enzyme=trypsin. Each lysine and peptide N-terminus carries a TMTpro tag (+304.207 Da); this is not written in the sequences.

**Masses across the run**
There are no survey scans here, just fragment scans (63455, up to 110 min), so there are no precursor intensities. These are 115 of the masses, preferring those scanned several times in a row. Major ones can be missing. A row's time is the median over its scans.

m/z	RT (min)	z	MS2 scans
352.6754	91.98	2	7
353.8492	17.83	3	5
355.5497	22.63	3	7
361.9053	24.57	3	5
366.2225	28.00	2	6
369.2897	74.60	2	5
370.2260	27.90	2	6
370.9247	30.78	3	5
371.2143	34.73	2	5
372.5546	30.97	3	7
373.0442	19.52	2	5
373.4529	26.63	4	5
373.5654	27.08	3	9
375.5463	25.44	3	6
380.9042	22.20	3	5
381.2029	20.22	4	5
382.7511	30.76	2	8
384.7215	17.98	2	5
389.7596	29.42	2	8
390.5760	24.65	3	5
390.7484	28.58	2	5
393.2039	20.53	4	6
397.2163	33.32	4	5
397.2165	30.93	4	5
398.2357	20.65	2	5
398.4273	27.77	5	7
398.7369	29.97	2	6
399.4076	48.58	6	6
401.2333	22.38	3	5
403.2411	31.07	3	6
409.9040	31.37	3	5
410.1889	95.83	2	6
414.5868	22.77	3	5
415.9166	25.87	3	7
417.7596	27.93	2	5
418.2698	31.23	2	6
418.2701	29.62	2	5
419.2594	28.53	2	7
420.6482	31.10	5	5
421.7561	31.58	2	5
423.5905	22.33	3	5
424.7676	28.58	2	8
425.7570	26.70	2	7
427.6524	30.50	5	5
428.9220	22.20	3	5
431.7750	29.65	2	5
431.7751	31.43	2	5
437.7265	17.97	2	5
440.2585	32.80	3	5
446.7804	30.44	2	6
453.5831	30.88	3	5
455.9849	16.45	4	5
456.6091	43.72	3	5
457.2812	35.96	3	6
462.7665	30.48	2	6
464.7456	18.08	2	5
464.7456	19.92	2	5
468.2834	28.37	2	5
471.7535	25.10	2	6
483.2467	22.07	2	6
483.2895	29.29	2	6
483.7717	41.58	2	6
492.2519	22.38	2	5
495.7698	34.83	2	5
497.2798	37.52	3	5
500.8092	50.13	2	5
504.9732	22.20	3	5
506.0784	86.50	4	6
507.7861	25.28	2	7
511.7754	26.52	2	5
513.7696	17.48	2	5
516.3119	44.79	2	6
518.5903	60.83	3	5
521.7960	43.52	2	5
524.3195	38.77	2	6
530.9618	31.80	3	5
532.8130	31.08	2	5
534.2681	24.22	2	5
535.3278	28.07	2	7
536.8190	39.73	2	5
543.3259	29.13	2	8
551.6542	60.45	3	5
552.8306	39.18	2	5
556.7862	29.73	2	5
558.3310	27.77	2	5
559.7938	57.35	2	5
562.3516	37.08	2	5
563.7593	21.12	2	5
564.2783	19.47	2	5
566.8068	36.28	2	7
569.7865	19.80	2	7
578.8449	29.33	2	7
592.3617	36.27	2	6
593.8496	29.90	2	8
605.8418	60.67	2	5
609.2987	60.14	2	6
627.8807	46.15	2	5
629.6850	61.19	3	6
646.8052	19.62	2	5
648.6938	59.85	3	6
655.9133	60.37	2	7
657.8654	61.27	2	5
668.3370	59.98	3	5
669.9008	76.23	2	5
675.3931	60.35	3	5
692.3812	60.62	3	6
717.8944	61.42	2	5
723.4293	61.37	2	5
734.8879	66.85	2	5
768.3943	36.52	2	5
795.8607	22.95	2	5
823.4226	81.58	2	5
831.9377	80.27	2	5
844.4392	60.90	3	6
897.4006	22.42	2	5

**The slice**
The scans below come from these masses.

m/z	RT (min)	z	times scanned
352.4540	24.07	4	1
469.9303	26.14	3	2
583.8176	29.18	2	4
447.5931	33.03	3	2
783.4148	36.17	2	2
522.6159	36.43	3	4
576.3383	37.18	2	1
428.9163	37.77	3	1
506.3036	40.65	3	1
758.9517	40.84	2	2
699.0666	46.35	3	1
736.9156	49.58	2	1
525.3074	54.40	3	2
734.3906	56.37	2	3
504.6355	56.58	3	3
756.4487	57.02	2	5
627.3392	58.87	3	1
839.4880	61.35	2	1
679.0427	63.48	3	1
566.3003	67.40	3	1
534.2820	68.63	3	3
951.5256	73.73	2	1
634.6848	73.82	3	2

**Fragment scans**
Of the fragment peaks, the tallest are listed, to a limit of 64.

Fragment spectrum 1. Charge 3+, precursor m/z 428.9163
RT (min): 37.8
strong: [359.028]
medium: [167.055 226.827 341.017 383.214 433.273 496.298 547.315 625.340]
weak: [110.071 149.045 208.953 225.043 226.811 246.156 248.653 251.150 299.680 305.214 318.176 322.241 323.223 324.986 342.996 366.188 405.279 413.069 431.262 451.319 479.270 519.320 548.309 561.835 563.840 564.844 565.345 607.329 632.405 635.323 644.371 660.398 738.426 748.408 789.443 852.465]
Proposed peptides:
* QNLELHAR (prob. 0.99)
Peak identities: y2 (246.156) | y3 (383.214) | y4 (496.298) | y4(2+) (248.653) | y5 (625.340) | y6 (738.426) | y7 (852.465) | b1 (433.273) | b2 (547.315) | b3 (660.398) | b4 (789.443) | y3-NH3 (366.188) | y4-NH3 (479.270) | y5-H2O (607.329) | a1 (405.279) | a2 (519.320) | a3 (632.405) | imm(H) (110.071) | cleaved tag (305.214)

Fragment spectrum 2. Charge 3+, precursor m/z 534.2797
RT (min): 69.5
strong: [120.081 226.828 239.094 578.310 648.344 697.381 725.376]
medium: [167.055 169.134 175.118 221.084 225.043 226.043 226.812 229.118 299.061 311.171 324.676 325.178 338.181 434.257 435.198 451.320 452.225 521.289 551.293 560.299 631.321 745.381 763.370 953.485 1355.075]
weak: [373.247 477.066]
Proposed peptides:
* Q[Deamidated]SGFLDPVNYR (prob. 0.99)
Peak identities: y1 (175.118) | y2 (338.181) | y3 (452.225) | y4 (551.293) | y5 (648.344) | y5(2+) (324.676) | y6 (763.370) | b1 (434.257) | b2 (521.289) | b3 (578.310) | b4 (725.376) | b6 (953.485) | y3-NH3 (435.198) | y5-NH3 (631.321) | b3-H2O (560.299) | a4 (697.381) | int(LD) (229.118) | int(PVN) (311.171) | imm(F) (120.081)

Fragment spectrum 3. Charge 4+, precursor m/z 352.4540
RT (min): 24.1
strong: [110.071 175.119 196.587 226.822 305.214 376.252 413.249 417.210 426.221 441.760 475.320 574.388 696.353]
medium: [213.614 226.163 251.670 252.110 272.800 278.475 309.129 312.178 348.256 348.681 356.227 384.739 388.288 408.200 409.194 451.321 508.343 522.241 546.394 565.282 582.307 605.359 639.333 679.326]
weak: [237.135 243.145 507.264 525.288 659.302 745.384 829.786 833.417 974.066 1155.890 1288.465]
Proposed peptides:
* AVVHGGGVNHR (prob. 0.99)
Peak identities: y1 (175.119) | y2 (312.178) | y3 (426.221) | y3(2+) (213.614) | y4 (525.288) | y5 (582.307) | y6 (639.333) | y7 (696.353) | y7(2+) (348.681) | y8 (833.417) | y8(2+) (417.210) | y8(3+) (278.475) | b1 (376.252) | b2 (475.320) | b3 (574.388) | b4(2+) (356.227) | b5(2+) (384.739) | b6(2+) (413.249) | b7(2+) (441.760) | y3-NH3 (409.194) | y5-NH3 (565.282) | y7-NH3 (679.326) | a1 (348.256) | a3 (546.394) | int(VH) (237.135) | int(NH) (252.110) | int(HGGG) (309.129) | int(GVNH) (408.200) | imm(H) (110.071) | cleaved tag (305.214)

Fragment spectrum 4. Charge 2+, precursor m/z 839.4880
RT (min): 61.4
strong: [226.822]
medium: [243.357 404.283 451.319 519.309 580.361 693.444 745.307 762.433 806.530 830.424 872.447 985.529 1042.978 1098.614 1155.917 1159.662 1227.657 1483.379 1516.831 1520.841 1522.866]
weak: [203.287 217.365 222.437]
Proposed peptides:
* VDTHDLLEK (prob. 0.99)
Peak identities: y1 (451.319) | y2 (580.361) | y3 (693.444) | y4 (806.530) | y7 (1159.662) | b1 (404.283) | b2 (519.309) | b5 (872.447) | b6 (985.529) | b7 (1098.614) | b8 (1227.657)

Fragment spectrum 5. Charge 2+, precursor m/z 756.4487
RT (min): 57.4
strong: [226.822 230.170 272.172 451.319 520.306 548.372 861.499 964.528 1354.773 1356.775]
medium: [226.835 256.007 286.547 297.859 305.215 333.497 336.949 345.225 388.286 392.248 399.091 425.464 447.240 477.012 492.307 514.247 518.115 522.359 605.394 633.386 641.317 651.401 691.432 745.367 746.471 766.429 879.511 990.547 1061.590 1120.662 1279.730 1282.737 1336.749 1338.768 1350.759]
Proposed peptides:
* SQILDEAK (prob. 0.99)
Peak identities: y1 (451.319) | y2 (522.359) | y3 (651.401) | y4 (766.429) | y5 (879.511) | y7 (1120.662) | b1 (392.248) | b2 (520.306) | b3 (633.386) | b4 (746.471) | b5 (861.499) | b6 (990.547) | b7 (1061.590) | a2 (492.307) | a3 (605.394) | cleaved tag (305.215)

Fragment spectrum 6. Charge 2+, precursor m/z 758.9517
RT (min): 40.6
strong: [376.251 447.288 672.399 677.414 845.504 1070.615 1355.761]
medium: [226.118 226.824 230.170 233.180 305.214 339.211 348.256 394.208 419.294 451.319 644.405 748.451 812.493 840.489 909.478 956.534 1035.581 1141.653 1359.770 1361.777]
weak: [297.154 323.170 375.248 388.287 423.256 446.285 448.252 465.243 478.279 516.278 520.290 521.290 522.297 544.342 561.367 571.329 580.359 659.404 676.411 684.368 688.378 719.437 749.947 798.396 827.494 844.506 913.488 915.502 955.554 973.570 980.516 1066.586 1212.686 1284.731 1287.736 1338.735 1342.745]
Proposed peptides:
* AAPQPAPEK (prob. 0.99)
Peak identities: y1 (451.319) | y2 (580.359) | y3 (677.414) | y4 (748.451) | y5 (845.504) | y5(2+) (423.256) | y6 (973.570) | y7 (1070.615) | y8 (1141.653) | y8(2+) (571.329) | b1 (376.251) | b2 (447.288) | b3 (544.342) | b4 (672.399) | b6 (840.489) | b8 (1066.586) | y3-H2O (659.404) | y5-H2O (827.494) | y6-H2O (955.554) | y6-NH3 (956.534) | y6-H2O(2+) (478.279) | a1 (348.256) | a2 (419.294) | a4 (644.405) | a6 (812.493) | parent-H2O(2+) (749.947) | int(PQ) (226.118) | int(APQ) (297.154) | int(PQP) (323.170) | int(APQP) (394.208) | cleaved tag (305.214)

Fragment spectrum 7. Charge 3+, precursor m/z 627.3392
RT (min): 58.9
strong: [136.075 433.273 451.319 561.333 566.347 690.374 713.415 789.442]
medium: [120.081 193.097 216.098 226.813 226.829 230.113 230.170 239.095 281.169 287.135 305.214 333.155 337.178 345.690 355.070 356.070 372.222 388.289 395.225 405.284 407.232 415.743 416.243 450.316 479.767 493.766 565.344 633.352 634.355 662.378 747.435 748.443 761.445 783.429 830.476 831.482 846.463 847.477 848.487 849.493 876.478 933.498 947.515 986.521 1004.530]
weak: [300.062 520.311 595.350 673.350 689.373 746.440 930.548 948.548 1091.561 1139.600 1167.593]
Proposed peptides:
* QQEVGTGYFDK (prob. 0.99)
Peak identities: y1 (451.319) | y2 (566.347) | y3 (713.415) | y4 (876.478) | y5 (933.498) | y7 (1091.561) | b1 (433.273) | b2 (561.333) | b3 (690.374) | b4 (789.442) | b5 (846.463) | b6 (947.515) | b7 (1004.530) | b8 (1167.593) | b3-NH3 (673.350) | b7-H2O (986.521) | a3 (662.378) | a4 (761.445) | a8 (1139.600) | int(GTG) (216.098) | imm(F) (120.081) | imm(Y) (136.075) | cleaved tag (305.214)

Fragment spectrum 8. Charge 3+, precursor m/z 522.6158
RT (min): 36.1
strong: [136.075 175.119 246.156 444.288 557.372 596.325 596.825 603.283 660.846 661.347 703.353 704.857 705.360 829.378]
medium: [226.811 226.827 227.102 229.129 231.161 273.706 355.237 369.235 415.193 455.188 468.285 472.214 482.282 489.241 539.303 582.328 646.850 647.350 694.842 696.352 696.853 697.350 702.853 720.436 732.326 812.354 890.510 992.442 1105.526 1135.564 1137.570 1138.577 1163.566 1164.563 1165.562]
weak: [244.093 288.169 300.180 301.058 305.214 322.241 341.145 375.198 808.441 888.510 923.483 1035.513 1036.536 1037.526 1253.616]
Proposed peptides:
* RLYPENNEAR (prob. 0.99)
Peak identities: y1 (175.119) | y2 (246.156) | y3 (375.198) | y4 (489.241) | y5 (603.283) | y6 (732.326) | y7 (829.378) | y7(2+) (415.193) | y8 (992.442) | y9 (1105.526) | b1(2+) (231.161) | b3(2+) (369.235) | b5(2+) (482.282) | b6(2+) (539.303) | b7(2+) (596.325) | b8(2+) (660.846) | y2-NH3 (229.129) | y4-NH3 (472.214) | y7-NH3 (812.354) | b2-NH3 (557.372) | b3-NH3 (720.436) | int(PE) (227.102) | int(EN) (244.093) | int(PEN) (341.145) | int(PENN) (455.188) | imm(Y) (136.075) | cleaved tag (305.214) | b7(2+)+i (596.825) | b8(2+)+i (661.347)

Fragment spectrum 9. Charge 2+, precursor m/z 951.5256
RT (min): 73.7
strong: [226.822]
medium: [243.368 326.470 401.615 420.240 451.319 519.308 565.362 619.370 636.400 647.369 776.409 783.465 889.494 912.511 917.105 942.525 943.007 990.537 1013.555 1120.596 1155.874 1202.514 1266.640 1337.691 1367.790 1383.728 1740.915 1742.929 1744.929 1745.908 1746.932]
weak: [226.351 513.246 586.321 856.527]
Proposed peptides:
* DVQELTEFANK (prob. 0.99)
Peak identities: y1 (451.319) | y2 (565.362) | y3 (636.400) | y4 (783.465) | y5 (912.511) | y6 (1013.555) | y9 (1383.728) | b1 (420.240) | b2 (519.308) | b3 (647.369) | b4 (776.409) | b5 (889.494) | b6 (990.537) | b8 (1266.640) | b9 (1337.691) | a3 (619.370) | parent-H2O(2+) (942.525) | parent-NH3(2+) (943.007)

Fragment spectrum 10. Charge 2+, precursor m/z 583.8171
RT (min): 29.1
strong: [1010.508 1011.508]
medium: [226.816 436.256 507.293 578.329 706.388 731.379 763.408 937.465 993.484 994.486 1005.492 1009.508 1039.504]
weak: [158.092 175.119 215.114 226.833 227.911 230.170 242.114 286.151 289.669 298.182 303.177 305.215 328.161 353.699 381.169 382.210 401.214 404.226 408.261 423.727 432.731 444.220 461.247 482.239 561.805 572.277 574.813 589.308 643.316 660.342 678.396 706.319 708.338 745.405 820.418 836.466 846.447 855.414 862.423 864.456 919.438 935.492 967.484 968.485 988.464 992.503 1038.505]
Proposed peptides:
* MAAQGTAGR (prob. 0.99)
Peak identities: y1 (175.119) | y3 (303.177) | y4 (404.226) | y5 (461.247) | y6 (589.308) | y7 (660.342) | y8 (731.379) | b1 (436.256) | b2 (507.293) | b3 (578.329) | b4 (706.388) | b5 (763.408) | b6 (864.456) | b7 (935.492) | y1-NH3 (158.092) | y2-NH3 (215.114) | y3-NH3 (286.151) | y5-NH3 (444.220) | y6-NH3 (572.277) | y7-NH3 (643.316) | b5-H2O (745.405) | b6-H2O (846.447) | a1 (408.261) | a4 (678.396) | a6 (836.466) | parent-H2O(2+) (574.813) | int(AAQG) (328.161) | cleaved tag (305.215)

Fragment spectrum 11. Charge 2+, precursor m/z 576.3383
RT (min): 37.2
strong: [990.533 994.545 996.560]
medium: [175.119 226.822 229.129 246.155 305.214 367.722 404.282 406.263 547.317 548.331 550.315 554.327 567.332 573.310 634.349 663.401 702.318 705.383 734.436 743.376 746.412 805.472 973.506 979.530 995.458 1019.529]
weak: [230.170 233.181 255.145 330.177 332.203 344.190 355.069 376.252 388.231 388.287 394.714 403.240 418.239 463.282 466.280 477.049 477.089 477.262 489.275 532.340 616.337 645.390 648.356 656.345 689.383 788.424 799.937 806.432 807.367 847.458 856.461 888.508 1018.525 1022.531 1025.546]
Proposed peptides:
* TGSLAATAR (prob. 0.99)
Peak identities: y1 (175.119) | y2 (246.155) | y4 (418.239) | y5 (489.275) | y8 (746.412) | b1 (406.263) | b2 (463.282) | b3 (550.315) | b4 (663.401) | b5 (734.436) | b6 (805.472) | y2-NH3 (229.129) | y3-NH3 (330.177) | b4-H2O (645.390) | b7-H2O (888.508) | parent-H2O(2+) (567.332) | cleaved tag (305.214)
Further peaks fit a co-eluting peptide: AGGGSATLSM[Oxidation]GQAAAR, 3+, precursor 575.97. Ions: y4 (388.231) | b4 (547.317) | y6 (573.310) | b5 (634.349) | b6 (705.383) | b7 (806.432)

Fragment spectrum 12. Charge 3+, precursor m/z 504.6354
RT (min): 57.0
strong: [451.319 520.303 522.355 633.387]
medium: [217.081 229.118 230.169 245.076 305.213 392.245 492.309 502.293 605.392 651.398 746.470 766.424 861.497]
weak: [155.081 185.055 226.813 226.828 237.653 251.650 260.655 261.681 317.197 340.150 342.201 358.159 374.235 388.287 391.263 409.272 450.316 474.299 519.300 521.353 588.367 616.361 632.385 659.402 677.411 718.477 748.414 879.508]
Same neutral mass as scan 5, at another charge and at about the same time. Recurring here: scan 5's b3, b4, b5, y1, y2, y3, y4 and y5.
Proposed peptides:
* SQILDEAK (prob. 0.99)
Peak identities: y1 (451.319) | y2 (522.355) | y2(2+) (261.681) | y3 (651.398) | y4 (766.424) | y5 (879.508) | b1 (392.245) | b2 (520.303) | b3 (633.387) | b4 (746.470) | b5 (861.497) | y3-H2O(2+) (317.197) | y4-H2O (748.414) | b2-H2O (502.293) | b3-NH3 (616.361) | a2 (492.309) | a3 (605.392) | a4 (718.477) | int(DE-CO) (217.081) | int(LD) (229.118) | int(DE) (245.076) | int(LDE-H2O) (340.150) | int(ILD) (342.201) | int(LDE) (358.159) | cleaved tag (305.213)

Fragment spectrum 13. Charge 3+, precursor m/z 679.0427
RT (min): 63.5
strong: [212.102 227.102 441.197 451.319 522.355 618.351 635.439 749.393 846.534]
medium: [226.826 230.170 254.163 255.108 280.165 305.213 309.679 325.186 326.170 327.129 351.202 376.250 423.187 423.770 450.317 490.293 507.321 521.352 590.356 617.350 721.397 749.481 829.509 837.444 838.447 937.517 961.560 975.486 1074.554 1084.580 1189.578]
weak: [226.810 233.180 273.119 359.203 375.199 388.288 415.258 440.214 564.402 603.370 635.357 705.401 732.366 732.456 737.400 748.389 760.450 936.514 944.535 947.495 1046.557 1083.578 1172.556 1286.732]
Proposed peptides:
* ANQMPEVDPNLAK (prob. 0.99)
Peak identities: y1 (451.319) | y2 (522.355) | y3 (635.439) | y4 (749.481) | y5 (846.534) | y5(2+) (423.770) | y6 (961.560) | y9 (1286.732) | b1 (376.250) | b2 (490.293) | b3 (618.351) | b4 (749.393) | b6 (975.486) | b7 (1074.554) | b8 (1189.578) | y4-NH3 (732.456) | y5-NH3 (829.509) | y5-NH3(2+) (415.258) | y6-NH3 (944.535) | y9-NH3(2+) (635.357) | b4-NH3 (732.366) | b8-NH3 (1172.556) | a3 (590.356) | a4 (721.397) | a6 (947.495) | a7 (1046.557) | int(PN) (212.102) | int(PE) (227.102) | int(PNL) (325.186) | int(PEV) (326.170) | int(DPN) (327.129) | int(DPNL) (440.214) | int(PEVD) (441.197) | cleaved tag (305.213)

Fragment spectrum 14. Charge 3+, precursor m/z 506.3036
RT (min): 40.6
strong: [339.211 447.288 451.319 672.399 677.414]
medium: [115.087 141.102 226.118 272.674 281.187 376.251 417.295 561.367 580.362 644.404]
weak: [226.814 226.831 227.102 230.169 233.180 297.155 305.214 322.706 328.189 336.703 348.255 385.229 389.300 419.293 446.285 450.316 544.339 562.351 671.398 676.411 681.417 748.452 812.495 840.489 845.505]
Same neutral mass as scan 6, in a different charge state and at about the same time. The peaks in common include that scan's b3, b4, b6, y1, y2, y3, y4 and y5.
Proposed peptides:
* AAPQPAPEK (prob. 0.99)
Peak identities: y1 (451.319) | y2 (580.362) | y3 (677.414) | y3(2+) (339.211) | y4 (748.452) | y5 (845.505) | b1 (376.251) | b2 (447.288) | b3 (544.339) | b4 (672.399) | b6 (840.489) | y2-H2O (562.351) | a1 (348.255) | a2 (419.293) | a4 (644.404) | a6 (812.495) | int(PQ) (226.118) | int(PE) (227.102) | int(APQ) (297.155) | cleaved tag (305.214)

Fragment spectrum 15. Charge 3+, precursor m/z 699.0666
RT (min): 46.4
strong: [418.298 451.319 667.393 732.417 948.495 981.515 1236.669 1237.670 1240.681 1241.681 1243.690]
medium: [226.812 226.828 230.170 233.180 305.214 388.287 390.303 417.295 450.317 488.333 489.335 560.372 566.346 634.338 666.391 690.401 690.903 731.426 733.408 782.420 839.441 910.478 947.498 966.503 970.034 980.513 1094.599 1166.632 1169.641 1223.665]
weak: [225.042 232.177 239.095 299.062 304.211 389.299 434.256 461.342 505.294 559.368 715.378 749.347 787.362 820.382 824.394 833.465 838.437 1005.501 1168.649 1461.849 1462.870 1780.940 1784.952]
Proposed peptides:
* EAEAGN[Deamidated]TKYAK (prob. 0.40)
* none of these (prob. 0.60)
Peak identities: y1 (451.319) | y4(2+) (559.368) | y6(2+) (667.393) | y8 (1461.849) | y8(2+) (731.426) | b1 (434.256) | b2 (505.294) | b3 (634.338) | cleaved tag (305.214)

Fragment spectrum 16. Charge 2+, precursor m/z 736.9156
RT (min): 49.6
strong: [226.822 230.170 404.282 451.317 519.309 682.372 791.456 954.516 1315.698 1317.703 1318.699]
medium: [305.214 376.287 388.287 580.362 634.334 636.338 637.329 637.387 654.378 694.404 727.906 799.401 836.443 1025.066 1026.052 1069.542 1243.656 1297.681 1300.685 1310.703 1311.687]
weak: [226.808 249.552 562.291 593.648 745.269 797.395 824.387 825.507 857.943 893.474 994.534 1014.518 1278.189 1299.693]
Proposed peptides:
* VDYPGGEK (prob. 0.99)
Peak identities: y1 (451.317) | y2 (580.362) | y3 (637.387) | y4 (694.404) | y5 (791.456) | y6 (954.516) | y7 (1069.542) | b1 (404.282) | b2 (519.309) | b3 (682.372) | b5 (836.443) | b6 (893.474) | a1 (376.287) | a3 (654.378) | parent-H2O(2+) (727.906) | cleaved tag (305.214)

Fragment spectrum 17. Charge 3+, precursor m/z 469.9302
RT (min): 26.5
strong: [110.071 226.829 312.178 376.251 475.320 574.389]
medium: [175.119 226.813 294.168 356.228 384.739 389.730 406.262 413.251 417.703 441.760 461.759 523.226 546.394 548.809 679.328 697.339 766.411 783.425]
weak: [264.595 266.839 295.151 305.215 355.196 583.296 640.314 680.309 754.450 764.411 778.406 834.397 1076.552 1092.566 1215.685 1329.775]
Against scan 3, this peptide measures about 0.98 Da heavier. Recurring here: that scan's b2, b3, b4(2+), b5(2+), b6(2+), b7(2+), y1 and y2. Shifted by that mass, divided by the ion's charge: that scan's y5 to 583.296, y6 to 640.314, y7 to 697.339, y8 to 834.397, y8(2+) to 417.703.
Proposed peptides:
* AVVHGGGVN[Deamidated]HR (prob. 0.99)
Peak identities: y1 (175.119) | y2 (312.178) | y5 (583.296) | y6 (640.314) | y7 (697.339) | y8 (834.397) | y8(2+) (417.703) | b1 (376.251) | b2 (475.320) | b3 (574.389) | b4(2+) (356.228) | b5(2+) (384.739) | b6(2+) (413.251) | b7(2+) (441.760) | b9(2+) (548.809) | y2-H2O (294.168) | y2-NH3 (295.151) | y7-NH3 (680.309) | a3 (546.394) | imm(H) (110.071) | cleaved tag (305.215)

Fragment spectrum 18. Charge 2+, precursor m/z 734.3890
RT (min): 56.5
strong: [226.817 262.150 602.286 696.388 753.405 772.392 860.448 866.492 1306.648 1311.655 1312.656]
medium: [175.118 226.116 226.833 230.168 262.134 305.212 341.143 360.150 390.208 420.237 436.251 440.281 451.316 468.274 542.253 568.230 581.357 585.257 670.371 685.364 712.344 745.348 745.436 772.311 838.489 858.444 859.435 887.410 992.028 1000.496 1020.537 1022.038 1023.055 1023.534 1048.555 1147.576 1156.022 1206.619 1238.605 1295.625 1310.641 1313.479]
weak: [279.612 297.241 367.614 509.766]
Proposed peptides:
* YLN[Deamidated]GIPQDSR (prob. 0.99)
Peak identities: y1 (175.118) | y2 (262.150) | y5 (602.286) | y7 (772.392) | y8 (887.410) | y9 (1000.496) | b1 (468.274) | b2 (581.357) | b3 (696.388) | b4 (753.405) | b5 (866.492) | b8 (1206.619) | y3-NH3 (360.150) | y5-NH3 (585.257) | a1 (440.281) | a5 (838.489) | int(PQ) (226.116) | int(PQD) (341.143) | cleaved tag (305.212)

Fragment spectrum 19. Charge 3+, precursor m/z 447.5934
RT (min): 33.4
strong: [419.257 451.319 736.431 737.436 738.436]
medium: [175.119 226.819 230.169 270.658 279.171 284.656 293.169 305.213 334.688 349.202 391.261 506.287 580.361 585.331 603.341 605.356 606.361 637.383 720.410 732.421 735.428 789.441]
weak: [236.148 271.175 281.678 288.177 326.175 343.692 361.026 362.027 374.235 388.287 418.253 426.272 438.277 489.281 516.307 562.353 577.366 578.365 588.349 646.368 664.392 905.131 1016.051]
Proposed peptides:
* NPSTGEK (prob. 0.99)
Peak identities: y1 (451.319) | y2 (580.361) | y3 (637.383) | y4 (738.436) | b1 (419.257) | b2 (516.307) | b3 (603.341) | y2-H2O (562.353) | y2-H2O(2+) (281.678) | b3-H2O (585.331) | a1 (391.261) | cleaved tag (305.213)

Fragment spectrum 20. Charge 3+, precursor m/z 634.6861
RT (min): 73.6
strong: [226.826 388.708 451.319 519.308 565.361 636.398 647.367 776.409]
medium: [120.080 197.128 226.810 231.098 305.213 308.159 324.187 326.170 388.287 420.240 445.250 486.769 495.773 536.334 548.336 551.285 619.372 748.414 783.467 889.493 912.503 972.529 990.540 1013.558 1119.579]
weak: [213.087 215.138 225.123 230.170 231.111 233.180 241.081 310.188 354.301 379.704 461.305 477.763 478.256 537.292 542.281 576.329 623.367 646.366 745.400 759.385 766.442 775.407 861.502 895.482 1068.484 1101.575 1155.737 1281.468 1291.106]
Same neutral mass as scan 9, at another charge and at about the same time. Recurring here: scan 9's b5, b6, y1, y2, y3, y4, y5 and y6.
Proposed peptides:
* DVQELTEFANK (prob. 0.99)
Peak identities: y1 (451.319) | y2 (565.361) | y3 (636.398) | y4 (783.467) | y5 (912.503) | y6 (1013.558) | b1 (420.240) | b2 (519.308) | b3 (647.367) | b4 (776.409) | b5 (889.493) | b6 (990.540) | b7 (1119.579) | y2-NH3 (548.336) | y3-NH3(2+) (310.188) | y4-NH3 (766.442) | y5-NH3 (895.482) | b4-NH3 (759.385) | b6-H2O (972.529) | b7-H2O (1101.575) | a3 (619.372) | a4 (748.414) | a5 (861.502) | int(LT-H2O) (197.128) | int(TE-H2O) (213.087) | int(LT) (215.138) | int(TE) (231.098) | imm(F) (120.080) | cleaved tag (305.213)

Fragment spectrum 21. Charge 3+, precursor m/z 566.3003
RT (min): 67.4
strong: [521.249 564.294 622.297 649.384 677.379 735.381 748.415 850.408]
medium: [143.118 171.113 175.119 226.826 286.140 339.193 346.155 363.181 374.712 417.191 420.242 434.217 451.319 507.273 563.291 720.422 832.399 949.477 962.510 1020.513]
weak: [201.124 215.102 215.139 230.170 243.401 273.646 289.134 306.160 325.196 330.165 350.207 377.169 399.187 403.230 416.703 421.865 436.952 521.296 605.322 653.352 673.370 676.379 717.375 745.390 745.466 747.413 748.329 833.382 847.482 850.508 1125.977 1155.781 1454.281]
Proposed peptides:
* DSGIAVDLTSAGMR (prob. 0.99)
Peak identities: y1 (175.119) | y2 (306.160) | y3 (363.181) | y4 (434.217) | y5 (521.249) | y6 (622.297) | y7 (735.381) | y8 (850.408) | y9 (949.477) | y10 (1020.513) | b1 (420.242) | b2 (507.273) | b3 (564.294) | b4 (677.379) | b5 (748.415) | b6 (847.482) | b7 (962.510) | y2-NH3 (289.134) | y3-NH3 (346.155) | y4-NH3 (417.191) | y7-H2O (717.375) | y8-H2O (832.399) | y8-NH3 (833.382) | y8-H2O(2+) (416.703) | a4 (649.384) | a5 (720.422) | int(GI-CO) (143.118) | int(GI) (171.113) | int(VD) (215.102) | int(LT) (215.139) | int(AVD) (286.140) | int(DLT) (330.165)

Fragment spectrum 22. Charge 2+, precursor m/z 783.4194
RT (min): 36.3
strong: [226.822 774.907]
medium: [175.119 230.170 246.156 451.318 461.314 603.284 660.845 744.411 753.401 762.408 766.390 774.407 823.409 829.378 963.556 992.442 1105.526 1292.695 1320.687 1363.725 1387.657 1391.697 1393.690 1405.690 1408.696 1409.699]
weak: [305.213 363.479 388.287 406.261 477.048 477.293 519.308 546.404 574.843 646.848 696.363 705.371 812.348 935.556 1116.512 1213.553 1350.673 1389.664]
The same neutral mass as scan 8, at another charge and at about the same time. The peaks in common include that scan's b8(2+), y1, y2, y5, y7, y8 and y9.
Proposed peptides:
* RLYPENNEAR (prob. 0.99)
Peak identities: y1 (175.119) | y2 (246.156) | y5 (603.284) | y7 (829.378) | y8 (992.442) | y9 (1105.526) | b1 (461.314) | b5 (963.556) | b8 (1320.687) | b8(2+) (660.845) | b9(2+) (696.363) | y7-NH3 (812.348) | a2 (546.404) | a5 (935.556) | a8 (1292.695) | parent-H2O(2+) (774.407) | parent-NH3(2+) (774.907) | cleaved tag (305.213)

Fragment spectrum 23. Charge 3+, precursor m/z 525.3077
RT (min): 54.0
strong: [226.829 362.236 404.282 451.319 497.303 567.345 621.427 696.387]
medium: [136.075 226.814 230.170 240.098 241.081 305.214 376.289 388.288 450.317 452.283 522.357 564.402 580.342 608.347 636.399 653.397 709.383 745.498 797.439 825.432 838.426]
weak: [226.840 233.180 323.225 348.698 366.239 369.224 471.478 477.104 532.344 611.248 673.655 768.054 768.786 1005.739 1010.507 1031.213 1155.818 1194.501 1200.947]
Proposed peptides:
* VYEEQGIK (prob. 0.99)
Peak identities: y1 (451.319) | y2 (564.402) | y3 (621.427) | b1 (404.282) | b2 (567.345) | b3 (696.387) | b4 (825.432) | b6 (1010.507) | a1 (376.289) | a4 (797.439) | imm(Y) (136.075) | cleaved tag (305.214)

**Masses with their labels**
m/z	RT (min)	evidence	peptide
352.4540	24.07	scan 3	AVVHGGGVNHR
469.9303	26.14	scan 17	AVVHGGGVN[Deamidated]HR
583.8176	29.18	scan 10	MAAQGTAGR
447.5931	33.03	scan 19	NPSTGEK
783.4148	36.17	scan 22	RLYPENNEAR
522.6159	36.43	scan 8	RLYPENNEAR
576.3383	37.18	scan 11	TGSLAATAR
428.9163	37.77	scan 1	QNLELHAR
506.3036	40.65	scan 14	AAPQPAPEK
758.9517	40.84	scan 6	AAPQPAPEK
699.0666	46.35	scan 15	EAEAGN[Deamidated]TKYAK (only a guess)
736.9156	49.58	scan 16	VDYPGGEK
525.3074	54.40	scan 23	VYEEQGIK
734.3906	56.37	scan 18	YLN[Deamidated]GIPQDSR
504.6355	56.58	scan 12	SQILDEAK
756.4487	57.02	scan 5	SQILDEAK
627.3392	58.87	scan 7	QQEVGTGYFDK
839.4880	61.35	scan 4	VDTHDLLEK
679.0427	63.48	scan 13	ANQMPEVDPNLAK
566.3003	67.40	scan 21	DSGIAVDLTSAGMR
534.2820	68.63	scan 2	Q[Deamidated]SGFLDPVNYR
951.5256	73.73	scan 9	DVQELTEFANK
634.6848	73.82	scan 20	DVQELTEFANK